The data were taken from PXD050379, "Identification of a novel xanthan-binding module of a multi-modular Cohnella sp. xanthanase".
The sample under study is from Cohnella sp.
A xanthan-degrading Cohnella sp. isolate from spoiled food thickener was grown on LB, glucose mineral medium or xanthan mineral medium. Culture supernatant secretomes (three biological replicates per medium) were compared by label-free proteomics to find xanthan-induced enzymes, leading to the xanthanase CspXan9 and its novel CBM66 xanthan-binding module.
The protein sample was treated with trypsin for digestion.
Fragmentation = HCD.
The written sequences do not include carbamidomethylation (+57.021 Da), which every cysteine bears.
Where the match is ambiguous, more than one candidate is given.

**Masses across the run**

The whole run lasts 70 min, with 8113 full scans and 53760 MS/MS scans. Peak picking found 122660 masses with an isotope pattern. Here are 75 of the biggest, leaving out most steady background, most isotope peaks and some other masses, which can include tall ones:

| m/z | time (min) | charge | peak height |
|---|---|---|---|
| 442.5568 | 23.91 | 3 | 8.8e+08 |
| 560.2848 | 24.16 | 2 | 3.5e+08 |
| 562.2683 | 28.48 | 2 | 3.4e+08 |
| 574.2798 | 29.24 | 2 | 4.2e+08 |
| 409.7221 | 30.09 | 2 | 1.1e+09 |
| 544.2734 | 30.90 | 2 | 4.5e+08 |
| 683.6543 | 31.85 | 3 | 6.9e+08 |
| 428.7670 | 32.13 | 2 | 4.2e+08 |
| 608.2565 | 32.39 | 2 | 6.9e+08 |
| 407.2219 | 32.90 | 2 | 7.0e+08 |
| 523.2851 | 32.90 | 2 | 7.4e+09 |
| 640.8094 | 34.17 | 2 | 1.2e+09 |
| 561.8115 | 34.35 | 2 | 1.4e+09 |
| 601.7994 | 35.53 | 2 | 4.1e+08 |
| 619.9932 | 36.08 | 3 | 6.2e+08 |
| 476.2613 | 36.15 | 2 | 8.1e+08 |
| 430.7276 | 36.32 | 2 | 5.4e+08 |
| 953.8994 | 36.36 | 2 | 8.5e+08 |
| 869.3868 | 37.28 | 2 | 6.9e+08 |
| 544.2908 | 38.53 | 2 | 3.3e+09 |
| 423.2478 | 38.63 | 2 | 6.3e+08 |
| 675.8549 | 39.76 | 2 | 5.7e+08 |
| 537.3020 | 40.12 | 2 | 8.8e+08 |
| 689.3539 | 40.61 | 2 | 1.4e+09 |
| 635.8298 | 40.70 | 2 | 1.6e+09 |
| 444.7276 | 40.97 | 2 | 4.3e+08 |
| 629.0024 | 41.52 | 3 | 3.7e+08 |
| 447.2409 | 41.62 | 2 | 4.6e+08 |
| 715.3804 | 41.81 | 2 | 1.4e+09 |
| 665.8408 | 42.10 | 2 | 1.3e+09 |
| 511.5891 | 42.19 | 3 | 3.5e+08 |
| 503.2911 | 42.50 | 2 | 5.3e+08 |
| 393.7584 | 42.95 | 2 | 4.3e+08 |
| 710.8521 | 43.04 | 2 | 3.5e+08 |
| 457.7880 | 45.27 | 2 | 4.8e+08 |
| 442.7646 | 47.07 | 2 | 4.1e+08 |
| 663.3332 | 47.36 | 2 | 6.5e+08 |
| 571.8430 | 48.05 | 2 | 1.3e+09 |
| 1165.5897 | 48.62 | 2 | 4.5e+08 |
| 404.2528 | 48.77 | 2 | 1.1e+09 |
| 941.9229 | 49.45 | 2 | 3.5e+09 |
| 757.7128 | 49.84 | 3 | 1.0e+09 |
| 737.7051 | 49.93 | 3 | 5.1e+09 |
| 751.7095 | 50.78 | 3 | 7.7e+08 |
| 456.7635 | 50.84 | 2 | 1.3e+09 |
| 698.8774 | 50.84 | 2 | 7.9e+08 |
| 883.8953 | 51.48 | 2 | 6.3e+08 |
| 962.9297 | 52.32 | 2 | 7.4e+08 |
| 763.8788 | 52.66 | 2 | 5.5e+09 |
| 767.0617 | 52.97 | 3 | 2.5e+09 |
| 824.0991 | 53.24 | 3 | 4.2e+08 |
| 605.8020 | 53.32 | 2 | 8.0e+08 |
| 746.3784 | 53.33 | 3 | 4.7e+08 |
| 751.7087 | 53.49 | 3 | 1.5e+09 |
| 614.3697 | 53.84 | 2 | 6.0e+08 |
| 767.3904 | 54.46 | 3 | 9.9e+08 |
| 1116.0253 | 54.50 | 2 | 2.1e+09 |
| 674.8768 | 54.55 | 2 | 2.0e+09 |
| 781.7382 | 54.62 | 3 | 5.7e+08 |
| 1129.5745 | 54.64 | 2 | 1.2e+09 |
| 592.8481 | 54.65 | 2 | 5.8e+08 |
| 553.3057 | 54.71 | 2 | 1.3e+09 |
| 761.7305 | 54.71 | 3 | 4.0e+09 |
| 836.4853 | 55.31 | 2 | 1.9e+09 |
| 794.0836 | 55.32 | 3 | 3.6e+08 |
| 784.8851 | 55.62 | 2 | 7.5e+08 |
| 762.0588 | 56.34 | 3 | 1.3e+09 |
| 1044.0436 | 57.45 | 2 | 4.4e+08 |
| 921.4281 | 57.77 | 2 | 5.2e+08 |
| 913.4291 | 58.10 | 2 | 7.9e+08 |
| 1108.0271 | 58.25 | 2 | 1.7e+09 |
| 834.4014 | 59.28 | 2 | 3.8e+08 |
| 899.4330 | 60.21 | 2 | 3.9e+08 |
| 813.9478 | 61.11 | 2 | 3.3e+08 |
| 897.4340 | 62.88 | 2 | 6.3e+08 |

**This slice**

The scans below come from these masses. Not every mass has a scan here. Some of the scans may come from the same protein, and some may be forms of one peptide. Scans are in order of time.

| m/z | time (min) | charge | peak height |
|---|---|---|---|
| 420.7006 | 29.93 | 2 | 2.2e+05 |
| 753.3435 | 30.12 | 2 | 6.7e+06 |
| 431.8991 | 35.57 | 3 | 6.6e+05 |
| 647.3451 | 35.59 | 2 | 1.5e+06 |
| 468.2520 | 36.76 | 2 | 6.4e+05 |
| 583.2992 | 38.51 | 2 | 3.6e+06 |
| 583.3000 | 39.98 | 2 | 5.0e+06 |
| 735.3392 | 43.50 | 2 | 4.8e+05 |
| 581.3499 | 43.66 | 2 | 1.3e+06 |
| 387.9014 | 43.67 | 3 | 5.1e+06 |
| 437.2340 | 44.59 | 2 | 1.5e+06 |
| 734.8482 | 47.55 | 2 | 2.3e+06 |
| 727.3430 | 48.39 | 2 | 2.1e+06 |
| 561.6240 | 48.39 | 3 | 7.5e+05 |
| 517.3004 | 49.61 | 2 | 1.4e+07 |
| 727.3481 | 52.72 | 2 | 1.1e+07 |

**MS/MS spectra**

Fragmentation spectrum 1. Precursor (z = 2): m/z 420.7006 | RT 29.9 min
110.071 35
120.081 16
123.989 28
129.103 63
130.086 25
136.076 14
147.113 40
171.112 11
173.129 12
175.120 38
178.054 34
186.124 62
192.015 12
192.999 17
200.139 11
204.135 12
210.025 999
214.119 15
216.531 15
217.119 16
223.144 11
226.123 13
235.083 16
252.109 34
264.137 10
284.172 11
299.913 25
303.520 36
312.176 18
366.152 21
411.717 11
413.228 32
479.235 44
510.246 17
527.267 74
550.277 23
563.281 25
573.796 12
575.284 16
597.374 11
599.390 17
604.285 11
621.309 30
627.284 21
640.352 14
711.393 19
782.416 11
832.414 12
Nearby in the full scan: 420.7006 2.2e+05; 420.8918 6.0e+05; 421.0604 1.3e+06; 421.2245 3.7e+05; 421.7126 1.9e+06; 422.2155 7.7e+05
Proposed sequence: no reliable match

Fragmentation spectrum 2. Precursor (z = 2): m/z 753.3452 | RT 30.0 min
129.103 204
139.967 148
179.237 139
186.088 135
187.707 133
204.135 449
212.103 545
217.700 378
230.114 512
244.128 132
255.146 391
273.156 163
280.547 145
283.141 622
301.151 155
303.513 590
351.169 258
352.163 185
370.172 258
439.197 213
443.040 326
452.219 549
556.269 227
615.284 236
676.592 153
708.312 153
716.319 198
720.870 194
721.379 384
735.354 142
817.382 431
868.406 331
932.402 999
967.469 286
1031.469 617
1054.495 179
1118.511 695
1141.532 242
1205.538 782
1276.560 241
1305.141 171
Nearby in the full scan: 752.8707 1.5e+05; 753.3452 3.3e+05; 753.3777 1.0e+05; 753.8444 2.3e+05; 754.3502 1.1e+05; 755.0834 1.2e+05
Proposed sequence: unidentified

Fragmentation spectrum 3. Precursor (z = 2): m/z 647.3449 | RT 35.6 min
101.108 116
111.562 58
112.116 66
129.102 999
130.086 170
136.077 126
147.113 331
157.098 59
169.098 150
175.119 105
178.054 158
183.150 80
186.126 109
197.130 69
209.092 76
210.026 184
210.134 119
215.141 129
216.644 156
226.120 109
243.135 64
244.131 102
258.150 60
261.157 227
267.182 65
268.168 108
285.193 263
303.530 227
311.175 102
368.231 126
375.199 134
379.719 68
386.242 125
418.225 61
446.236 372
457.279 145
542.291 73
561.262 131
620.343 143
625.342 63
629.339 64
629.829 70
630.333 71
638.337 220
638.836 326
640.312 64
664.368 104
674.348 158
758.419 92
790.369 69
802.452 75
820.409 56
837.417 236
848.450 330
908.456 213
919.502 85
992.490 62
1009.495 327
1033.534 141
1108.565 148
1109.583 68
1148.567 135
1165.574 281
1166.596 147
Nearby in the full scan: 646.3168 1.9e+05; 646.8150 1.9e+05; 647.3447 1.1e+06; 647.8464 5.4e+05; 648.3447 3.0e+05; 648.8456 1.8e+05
Proposed sequence: KGVTAYLDANNK
Chance of being right: 99%
Peak identities: 147.11 [y1], 261.16 [y2], 375.20 [y3], 446.24 [y4], 561.26 [y5], 674.35 [y6], 837.42 [y7], 908.46 [y8], 1009.50 [y9], 1108.57 [y10], 1165.57 [y11], 186.13 [b2], 285.19 [b3], 386.24 [b4], 457.28 [b5], 620.34 [b6], 848.45 [b8], 919.50 [b9], 1033.53 [b10], 129.10 [y1-H2O], 130.09 [y1-NH3], 244.13 [y2-NH3], 1148.57 [y11-NH3], 169.10 [b2-NH3], 267.18 [b3-H2O], 268.17 [b3-NH3], 368.23 [b4-H2O], 101.11 [a1], 638.34 [p-H2O++], 638.84 [p-NH3++], 157.10 [internal GV], 136.08 [Y immonium]

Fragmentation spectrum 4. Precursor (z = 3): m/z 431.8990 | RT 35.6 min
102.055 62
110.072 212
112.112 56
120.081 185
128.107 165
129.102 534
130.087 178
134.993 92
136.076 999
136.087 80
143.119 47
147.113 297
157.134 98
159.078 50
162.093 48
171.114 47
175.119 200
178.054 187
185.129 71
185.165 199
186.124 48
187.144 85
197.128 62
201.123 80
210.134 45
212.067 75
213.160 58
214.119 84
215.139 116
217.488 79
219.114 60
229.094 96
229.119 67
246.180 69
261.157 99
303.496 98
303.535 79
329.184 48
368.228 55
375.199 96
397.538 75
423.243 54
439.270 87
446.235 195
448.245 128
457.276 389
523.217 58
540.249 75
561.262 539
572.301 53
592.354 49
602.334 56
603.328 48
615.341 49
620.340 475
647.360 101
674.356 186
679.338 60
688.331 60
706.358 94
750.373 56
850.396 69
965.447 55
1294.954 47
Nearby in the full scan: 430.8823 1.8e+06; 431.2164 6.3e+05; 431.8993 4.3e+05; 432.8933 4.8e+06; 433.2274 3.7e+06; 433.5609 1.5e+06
The same neutral mass as scan 3, at another charge and at about the same time. The peaks in common include that scan's b2, b5, b6, y1, y2, y3, y4 and y5.
Proposed sequence: KGVTAYLDANNK
Chance of being right: 99%
Peak identities: 147.11 [y1], 261.16 [y2], 375.20 [y3], 446.24 [y4], 561.26 [y5], 186.12 [b2], 457.28 [b5], 620.34 [b6], 129.10 [y1-H2O], 130.09 [y1-NH3], 368.23 [b4-H2O], 439.27 [b5-H2O], 602.33 [b6-H2O], 201.12 [internal VT], 229.09 [internal NN], 229.12 [internal LD], 329.18 [internal GVTA], 136.08 [Y immonium]

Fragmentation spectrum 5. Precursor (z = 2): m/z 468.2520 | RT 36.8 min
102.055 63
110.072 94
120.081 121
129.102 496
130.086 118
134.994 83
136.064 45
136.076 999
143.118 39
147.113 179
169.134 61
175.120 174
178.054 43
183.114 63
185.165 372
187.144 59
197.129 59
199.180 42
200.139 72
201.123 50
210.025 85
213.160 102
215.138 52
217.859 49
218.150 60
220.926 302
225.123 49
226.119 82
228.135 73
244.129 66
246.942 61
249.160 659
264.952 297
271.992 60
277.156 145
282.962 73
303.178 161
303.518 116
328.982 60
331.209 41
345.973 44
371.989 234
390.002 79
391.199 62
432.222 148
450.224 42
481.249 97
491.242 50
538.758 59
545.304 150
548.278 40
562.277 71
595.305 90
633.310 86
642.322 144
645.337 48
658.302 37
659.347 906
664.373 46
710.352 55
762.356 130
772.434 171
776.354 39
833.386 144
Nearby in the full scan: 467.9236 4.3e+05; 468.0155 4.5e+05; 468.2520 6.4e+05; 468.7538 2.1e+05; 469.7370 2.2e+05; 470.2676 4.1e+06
Proposed sequence: YLNIEQR
Chance of being right: 99%
Peak identities: 175.12 [y1], 303.18 [y2], 432.22 [y3], 545.30 [y4], 659.35 [y5], 772.43 [y6], 277.16 [b2], 391.20 [b3], 642.32 [y5-NH3], 249.16 [a2], 200.14 [internal LN-CO], 228.14 [internal LN], 102.06 [E immonium], 136.08 [Y immonium]

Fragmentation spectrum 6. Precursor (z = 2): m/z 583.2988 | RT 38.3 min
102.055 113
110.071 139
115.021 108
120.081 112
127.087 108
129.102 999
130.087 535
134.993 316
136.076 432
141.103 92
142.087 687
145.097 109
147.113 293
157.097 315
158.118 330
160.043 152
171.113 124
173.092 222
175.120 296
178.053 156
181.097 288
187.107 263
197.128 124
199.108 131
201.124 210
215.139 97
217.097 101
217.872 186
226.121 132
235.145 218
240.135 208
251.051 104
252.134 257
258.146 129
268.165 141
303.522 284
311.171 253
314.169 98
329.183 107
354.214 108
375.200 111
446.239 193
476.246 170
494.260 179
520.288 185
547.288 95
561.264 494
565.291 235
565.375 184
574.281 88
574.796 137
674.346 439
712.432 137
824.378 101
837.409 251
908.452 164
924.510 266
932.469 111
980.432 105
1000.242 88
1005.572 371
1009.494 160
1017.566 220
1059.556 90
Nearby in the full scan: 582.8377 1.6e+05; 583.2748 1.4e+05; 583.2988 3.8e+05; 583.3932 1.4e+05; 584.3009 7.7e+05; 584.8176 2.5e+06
Against scan 4, the neutral mass is about 128.09 Da lighter. Recurring here: scan 4's y1, y3, y4 and y5. Shifted by that mass: that scan's b5 to 329.18 (b4 here).
Proposed sequence: GVTAYLDANNK
Chance of being right: 99%
Peak identities: 147.11 [y1], 375.20 [y3], 446.24 [y4], 561.26 [y5], 674.35 [y6], 837.41 [y7], 908.45 [y8], 1009.49 [y9], 157.10 [b2], 258.15 [b3], 329.18 [b4], 130.09 [y1-NH3], 240.14 [b3-H2O], 311.17 [b4-H2O], 129.10 [a2], 136.08 [Y immonium]

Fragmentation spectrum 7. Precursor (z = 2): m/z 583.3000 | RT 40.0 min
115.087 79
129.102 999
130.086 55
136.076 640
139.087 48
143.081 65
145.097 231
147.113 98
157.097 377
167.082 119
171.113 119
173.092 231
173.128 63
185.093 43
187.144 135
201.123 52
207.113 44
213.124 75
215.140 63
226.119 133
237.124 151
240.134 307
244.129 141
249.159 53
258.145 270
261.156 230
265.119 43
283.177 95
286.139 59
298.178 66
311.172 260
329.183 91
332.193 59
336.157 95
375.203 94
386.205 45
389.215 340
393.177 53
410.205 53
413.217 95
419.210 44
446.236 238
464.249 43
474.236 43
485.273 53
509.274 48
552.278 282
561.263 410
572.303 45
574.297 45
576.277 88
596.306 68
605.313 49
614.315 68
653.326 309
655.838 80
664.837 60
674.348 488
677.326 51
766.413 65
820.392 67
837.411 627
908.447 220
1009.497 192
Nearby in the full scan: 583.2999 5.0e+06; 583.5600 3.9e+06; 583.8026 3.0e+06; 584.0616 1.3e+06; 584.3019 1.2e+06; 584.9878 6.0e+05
The same precursor as scan 6, but 2 min later. Shared peaks include scan 6's y1, y3, y4, y5, y6, y7, y8 and y9.
Proposed sequence: GVTAYLDANNK
Chance of being right: 99%
Peak identities: 147.11 [y1], 261.16 [y2], 375.20 [y3], 446.24 [y4], 561.26 [y5], 674.35 [y6], 837.41 [y7], 419.21 [y7++], 908.45 [y8], 1009.50 [y9], 157.10 [b2], 258.15 [b3], 329.18 [b4], 130.09 [y1-NH3], 244.13 [y2-NH3], 820.39 [y7-NH3], 410.21 [y7-H2O++], 139.09 [b2-H2O], 240.13 [b3-H2O], 311.17 [b4-H2O], 474.24 [b5-H2O], 129.10 [a2], 574.30 [p-H2O++], 145.10 [internal TA-CO], 173.09 [internal TA], 173.13 [internal VT-CO], 201.12 [internal VT], 336.16 [internal TAY], 136.08 [Y immonium]

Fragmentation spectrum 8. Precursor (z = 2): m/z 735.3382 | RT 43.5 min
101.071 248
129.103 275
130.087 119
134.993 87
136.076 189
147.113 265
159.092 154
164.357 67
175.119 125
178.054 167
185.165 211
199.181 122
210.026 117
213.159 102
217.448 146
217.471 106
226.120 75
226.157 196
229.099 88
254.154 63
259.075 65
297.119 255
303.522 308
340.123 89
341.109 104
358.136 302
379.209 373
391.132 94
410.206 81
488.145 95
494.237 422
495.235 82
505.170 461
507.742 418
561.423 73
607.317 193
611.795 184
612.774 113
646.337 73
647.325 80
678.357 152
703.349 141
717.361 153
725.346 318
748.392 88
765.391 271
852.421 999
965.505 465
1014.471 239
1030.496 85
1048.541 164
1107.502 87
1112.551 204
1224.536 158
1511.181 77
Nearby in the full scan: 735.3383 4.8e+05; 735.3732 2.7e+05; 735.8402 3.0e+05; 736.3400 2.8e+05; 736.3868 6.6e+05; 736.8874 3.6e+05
Proposed sequence: NDQM[+15.9949]ISSALN[+0.9840]GFR
Chance of being right: 99%
Peak identities: 175.12 [y1], 379.21 [y3], 494.24 [y4], 607.32 [y5], 678.36 [y6], 765.39 [y7], 852.42 [y8], 965.51 [y9], 1112.55 [y10], 358.14 [b3], 505.17 [b4], 1048.54 [y10-CH4SO], 611.80 [y11-H2O++], 340.12 [b3-H2O], 341.11 [b3-NH3], 488.15 [b4-NH3], 101.07 [Q immonium]

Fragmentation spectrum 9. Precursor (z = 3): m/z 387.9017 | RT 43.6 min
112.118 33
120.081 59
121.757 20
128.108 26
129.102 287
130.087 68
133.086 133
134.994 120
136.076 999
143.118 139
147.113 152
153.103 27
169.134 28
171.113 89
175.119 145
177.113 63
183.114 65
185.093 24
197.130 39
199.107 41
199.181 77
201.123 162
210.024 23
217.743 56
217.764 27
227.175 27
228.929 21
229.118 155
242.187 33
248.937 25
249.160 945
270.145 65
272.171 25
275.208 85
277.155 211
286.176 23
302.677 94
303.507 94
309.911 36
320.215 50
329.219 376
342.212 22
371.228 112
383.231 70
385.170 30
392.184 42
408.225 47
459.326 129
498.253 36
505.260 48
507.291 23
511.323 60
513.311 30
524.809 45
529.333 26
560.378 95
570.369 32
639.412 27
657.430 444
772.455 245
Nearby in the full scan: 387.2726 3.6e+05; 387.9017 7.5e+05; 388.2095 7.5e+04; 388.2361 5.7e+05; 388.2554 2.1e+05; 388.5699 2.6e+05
Proposed sequence: LYIDPTALKK
Chance of being right: 99%
Peak identities: 147.11 [y1], 275.21 [y2], 459.33 [y4], 560.38 [y5], 657.43 [y6], 329.22 [y6++], 772.46 [y7], 524.81 [y9++], 277.16 [b2], 505.26 [b4], 129.10 [y1-H2O], 130.09 [y1-NH3], 639.41 [y6-H2O], 320.22 [y6-H2O++], 249.16 [a2], 171.11 [internal PT-CO], 199.11 [internal PT], 201.12 [internal ID-CO], 229.12 [internal ID], 242.19 [internal LK], 270.15 [internal PTA], 286.18 [internal TAL], 383.23 [internal PTAL], 385.17 [internal DPTA], 392.18 [internal YID], 511.32 [internal PTALK], 136.08 [Y immonium]

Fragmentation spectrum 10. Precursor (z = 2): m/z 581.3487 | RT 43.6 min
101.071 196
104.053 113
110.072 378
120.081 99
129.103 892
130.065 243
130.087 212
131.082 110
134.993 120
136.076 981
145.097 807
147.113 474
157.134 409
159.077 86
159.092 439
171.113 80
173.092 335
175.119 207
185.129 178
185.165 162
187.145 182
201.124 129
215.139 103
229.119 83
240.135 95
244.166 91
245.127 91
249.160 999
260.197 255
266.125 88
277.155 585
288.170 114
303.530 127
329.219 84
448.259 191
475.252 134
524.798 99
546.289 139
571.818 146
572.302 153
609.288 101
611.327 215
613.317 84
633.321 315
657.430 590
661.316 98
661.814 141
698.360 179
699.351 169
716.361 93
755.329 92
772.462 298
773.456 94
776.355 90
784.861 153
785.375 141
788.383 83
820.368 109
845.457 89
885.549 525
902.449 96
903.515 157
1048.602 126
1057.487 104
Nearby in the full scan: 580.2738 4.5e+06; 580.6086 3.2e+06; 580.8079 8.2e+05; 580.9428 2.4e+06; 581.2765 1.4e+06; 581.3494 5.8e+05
Same neutral mass as scan 9, at another charge and at about the same time. Recurring here: that scan's b2, y1, y6, y6++, y7 and y9++.
Proposed sequence: LYIDPTALKK
Chance of being right: 98%
Peak identities: 147.11 [y1], 657.43 [y6], 329.22 [y6++], 772.46 [y7], 885.55 [y8], 1048.60 [y9], 524.80 [y9++], 277.16 [b2], 129.10 [y1-H2O], 130.09 [y1-NH3], 249.16 [a2], 136.08 [Y immonium]

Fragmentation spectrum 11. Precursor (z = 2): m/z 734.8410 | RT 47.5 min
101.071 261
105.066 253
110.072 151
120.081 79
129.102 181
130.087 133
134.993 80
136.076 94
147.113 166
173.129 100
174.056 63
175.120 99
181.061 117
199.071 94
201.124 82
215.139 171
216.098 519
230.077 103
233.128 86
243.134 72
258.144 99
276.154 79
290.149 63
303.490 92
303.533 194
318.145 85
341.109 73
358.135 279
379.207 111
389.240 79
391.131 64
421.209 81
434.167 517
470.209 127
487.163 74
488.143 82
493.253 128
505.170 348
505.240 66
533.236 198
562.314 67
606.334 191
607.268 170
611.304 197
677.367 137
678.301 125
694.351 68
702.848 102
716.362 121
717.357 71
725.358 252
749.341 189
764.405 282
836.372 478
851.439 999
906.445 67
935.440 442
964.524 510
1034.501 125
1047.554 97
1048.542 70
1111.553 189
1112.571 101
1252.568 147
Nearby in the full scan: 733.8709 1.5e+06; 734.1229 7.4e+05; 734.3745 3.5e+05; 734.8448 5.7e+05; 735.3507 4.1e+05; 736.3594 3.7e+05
Relative to scan 8, this peptide measures about 0.99 Da lighter. The peaks in common include that scan's b3, b4, y1 and y3. Moved by the same mass: that scan's y4 to 493.25, y5 to 606.33, y6 to 677.37, y7 to 764.41, y8 to 851.44.
Proposed sequence: NDQM[+15.9949]ISSALNGFR
Chance of being right: 90%
Peak identities: 175.12 [y1], 379.21 [y3], 493.25 [y4], 606.33 [y5], 677.37 [y6], 764.41 [y7], 851.44 [y8], 964.52 [y9], 1111.55 [y10], 230.08 [b2], 358.14 [b3], 505.17 [b4], 1047.55 [y10-CH4SO], 611.30 [y11-H2O++], 341.11 [b3-NH3], 487.16 [b4-H2O], 488.14 [b4-NH3], 702.85 [p-CH4SO++], 101.07 [Q immonium], 120.08 [F immonium]

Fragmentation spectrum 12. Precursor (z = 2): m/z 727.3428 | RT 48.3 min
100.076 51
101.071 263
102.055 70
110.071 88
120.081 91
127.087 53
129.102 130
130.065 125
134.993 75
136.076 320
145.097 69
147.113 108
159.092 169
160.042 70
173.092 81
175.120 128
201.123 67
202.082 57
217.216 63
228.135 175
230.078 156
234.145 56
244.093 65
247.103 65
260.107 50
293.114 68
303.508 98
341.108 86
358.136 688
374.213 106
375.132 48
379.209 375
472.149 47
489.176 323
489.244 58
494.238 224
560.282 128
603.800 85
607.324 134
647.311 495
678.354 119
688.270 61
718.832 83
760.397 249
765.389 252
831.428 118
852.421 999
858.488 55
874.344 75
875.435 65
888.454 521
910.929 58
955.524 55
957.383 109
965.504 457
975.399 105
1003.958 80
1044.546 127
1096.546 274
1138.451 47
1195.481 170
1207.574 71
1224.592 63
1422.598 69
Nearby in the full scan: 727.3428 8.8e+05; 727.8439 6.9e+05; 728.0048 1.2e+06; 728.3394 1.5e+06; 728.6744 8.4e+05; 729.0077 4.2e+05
Relative to scan 8, the neutral mass is about 15.99 Da lighter. Shared peaks include scan 8's y1, y3, y4, y5, y6, y7, y8 and y9. Shifted by that mass: scan 8's b4 to 489.18, y10 to 1096.55.
Proposed sequence: NDQMISSALN[+0.9840]GFR
Chance of being right: 99%
Peak identities: 175.12 [y1], 379.21 [y3], 494.24 [y4], 607.32 [y5], 678.35 [y6], 765.39 [y7], 852.42 [y8], 965.50 [y9], 1096.55 [y10], 230.08 [b2], 358.14 [b3], 489.18 [b4], 1207.57 [y11-NH3], 603.80 [y11-H2O++], 341.11 [b3-NH3], 472.15 [b4-NH3], 202.08 [a2], 718.83 [p-NH3++], 201.12 [internal IS], 244.09 [internal DQ], 260.11 [internal QM], 375.13 [internal DQM], 101.07 [Q immonium], 120.08 [F immonium]

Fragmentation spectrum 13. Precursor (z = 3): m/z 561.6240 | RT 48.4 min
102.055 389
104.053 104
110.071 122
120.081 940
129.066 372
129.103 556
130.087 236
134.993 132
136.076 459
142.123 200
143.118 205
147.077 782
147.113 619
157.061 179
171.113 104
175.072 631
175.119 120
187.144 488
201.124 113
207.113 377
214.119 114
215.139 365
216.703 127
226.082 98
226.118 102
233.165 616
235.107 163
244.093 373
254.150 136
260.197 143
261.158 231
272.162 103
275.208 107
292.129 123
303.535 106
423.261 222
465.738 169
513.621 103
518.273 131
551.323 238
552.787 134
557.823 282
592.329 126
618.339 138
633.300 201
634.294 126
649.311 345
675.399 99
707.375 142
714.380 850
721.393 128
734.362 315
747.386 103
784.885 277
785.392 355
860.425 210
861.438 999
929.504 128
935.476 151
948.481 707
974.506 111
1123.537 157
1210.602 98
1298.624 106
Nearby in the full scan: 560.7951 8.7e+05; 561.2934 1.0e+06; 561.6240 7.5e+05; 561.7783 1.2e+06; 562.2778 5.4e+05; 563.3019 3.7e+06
Proposed sequence: ITGLASGM[+15.9949]DIDSMVKK isolated at M+1
Chance of being right: 98%
Peak identities: 147.11 [y1], 275.21 [y2], 707.38 [y6], 935.48 [y8], 649.31 [y12++], 734.36 [y14++], 784.89 [y15++], 215.14 [b2], 272.16 [b3], 129.10 [y1-H2O], 130.09 [y1-NH3], 254.15 [b3-H2O], 187.14 [a2], 104.05 [M immonium], 785.39 [y15++ isotope]

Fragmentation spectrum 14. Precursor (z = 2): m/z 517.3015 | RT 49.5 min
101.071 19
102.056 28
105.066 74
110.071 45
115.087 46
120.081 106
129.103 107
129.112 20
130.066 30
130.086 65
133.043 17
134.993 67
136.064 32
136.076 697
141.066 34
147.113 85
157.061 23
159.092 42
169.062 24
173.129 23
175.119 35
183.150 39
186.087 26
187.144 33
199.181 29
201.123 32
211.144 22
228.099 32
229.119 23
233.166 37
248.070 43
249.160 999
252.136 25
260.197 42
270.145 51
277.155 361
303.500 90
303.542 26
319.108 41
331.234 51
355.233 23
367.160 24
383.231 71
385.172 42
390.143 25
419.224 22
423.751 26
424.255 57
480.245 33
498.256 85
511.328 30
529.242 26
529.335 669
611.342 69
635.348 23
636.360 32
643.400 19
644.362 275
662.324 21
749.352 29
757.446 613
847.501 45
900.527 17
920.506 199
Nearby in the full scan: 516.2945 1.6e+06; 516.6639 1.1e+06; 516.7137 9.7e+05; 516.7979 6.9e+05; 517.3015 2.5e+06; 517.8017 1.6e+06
Relative to scan 10, the neutral mass is about 128.09 Da lighter. Recurring here: that scan's b2 and y1. Shifted by that mass: that scan's y6 to 529.34 (y5 here), y7 to 644.36 (y6 here), y8 to 757.45 (y7 here), y9 to 920.51 (y8 here).
Proposed sequence: LYIDPTALK
Chance of being right: 99%
Peak identities: 147.11 [y1], 260.20 [y2], 331.23 [y3], 529.34 [y5], 644.36 [y6], 757.45 [y7], 920.51 [y8], 277.16 [b2], 129.10 [y1-H2O], 130.09 [y1-NH3], 511.33 [y5-H2O], 249.16 [a2], 201.12 [internal ID-CO], 229.12 [internal ID], 252.14 [internal PTA-H2O], 270.15 [internal PTA], 383.23 [internal PTAL], 385.17 [internal DPTA], 136.08 [Y immonium]

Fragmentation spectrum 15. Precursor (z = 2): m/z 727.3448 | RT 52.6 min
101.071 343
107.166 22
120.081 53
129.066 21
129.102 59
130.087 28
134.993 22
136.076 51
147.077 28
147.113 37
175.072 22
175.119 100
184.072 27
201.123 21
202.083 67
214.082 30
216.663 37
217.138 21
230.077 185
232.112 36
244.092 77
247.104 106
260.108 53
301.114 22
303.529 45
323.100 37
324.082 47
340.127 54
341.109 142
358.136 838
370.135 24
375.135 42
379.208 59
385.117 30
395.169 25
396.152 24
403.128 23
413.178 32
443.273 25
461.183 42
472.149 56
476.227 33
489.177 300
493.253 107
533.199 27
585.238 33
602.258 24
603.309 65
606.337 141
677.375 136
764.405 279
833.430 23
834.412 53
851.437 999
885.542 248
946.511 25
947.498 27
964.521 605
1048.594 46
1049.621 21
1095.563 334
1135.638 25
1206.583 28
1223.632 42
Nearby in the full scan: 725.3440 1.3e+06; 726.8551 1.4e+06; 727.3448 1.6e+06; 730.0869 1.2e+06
Proposed sequence: NDQMISSALNGFR isolated at M+1
Chance of being right: 90%
Peak identities: 175.12 [y1], 379.21 [y3], 493.25 [y4], 606.34 [y5], 677.38 [y6], 764.41 [y7], 851.44 [y8], 964.52 [y9], 1095.56 [y10], 1223.63 [y11], 230.08 [b2], 358.14 [b3], 489.18 [b4], 602.26 [b5], 476.23 [y4-NH3], 833.43 [y8-H2O], 834.41 [y8-NH3], 946.51 [y9-H2O], 947.50 [y9-NH3], 603.31 [y11-H2O++], 340.13 [b3-H2O], 341.11 [b3-NH3], 472.15 [b4-NH3], 585.24 [b5-NH3], 202.08 [a2], 461.18 [a4], 147.08 [internal SS-CO], 175.07 [internal SS], 201.12 [internal IS], 232.11 [internal QM-CO], 244.09 [internal DQ], 260.11 [internal QM], 375.14 [internal DQM], 101.07 [Q immonium], 120.08 [F immonium]

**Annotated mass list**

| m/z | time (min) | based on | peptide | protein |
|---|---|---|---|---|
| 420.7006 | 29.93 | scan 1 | no label | - |
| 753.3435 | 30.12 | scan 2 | no label | - |
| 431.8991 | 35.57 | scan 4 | KGVTAYLDANNK | fliD |
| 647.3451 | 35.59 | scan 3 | KGVTAYLDANNK | fliD |
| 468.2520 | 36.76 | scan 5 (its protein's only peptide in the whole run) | YLNIEQR | DUF4178 domain-containing protein (A0ABT6TV95) (rests on one peptide) |
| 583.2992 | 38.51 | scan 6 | GVTAYLDANNK | fliD |
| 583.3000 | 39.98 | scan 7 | GVTAYLDANNK | fliD |
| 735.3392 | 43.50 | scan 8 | NDQM[+15.9949]ISSALN[+0.9840]GFR | fliD |
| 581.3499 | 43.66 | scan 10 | LYIDPTALKK | fliD |
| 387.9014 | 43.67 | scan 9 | LYIDPTALKK | fliD |
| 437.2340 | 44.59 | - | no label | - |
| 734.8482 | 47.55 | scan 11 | NDQM[+15.9949]ISSALNGFR | fliD |
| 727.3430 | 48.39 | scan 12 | NDQMISSALN[+0.9840]GFR | fliD |
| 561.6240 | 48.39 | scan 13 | ITGLASGM[+15.9949]DIDSMVKK isolated at M+1 | fliD |
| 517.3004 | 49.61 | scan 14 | LYIDPTALK | fliD |
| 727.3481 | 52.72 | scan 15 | NDQMISSALNGFR isolated at M+1 | fliD |

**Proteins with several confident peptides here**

- Scans 3, 4, 6, 7, 8, 9, 10, 11, 12, 13, 14 and 15: 6 peptides of Flagellar hook-associated protein 2 (fliD, A0ABT6TU16, Cohnella hashimotonis). These scans cover residues 5-20, 281-292, 448-460 and 494-503 of its 616 residues.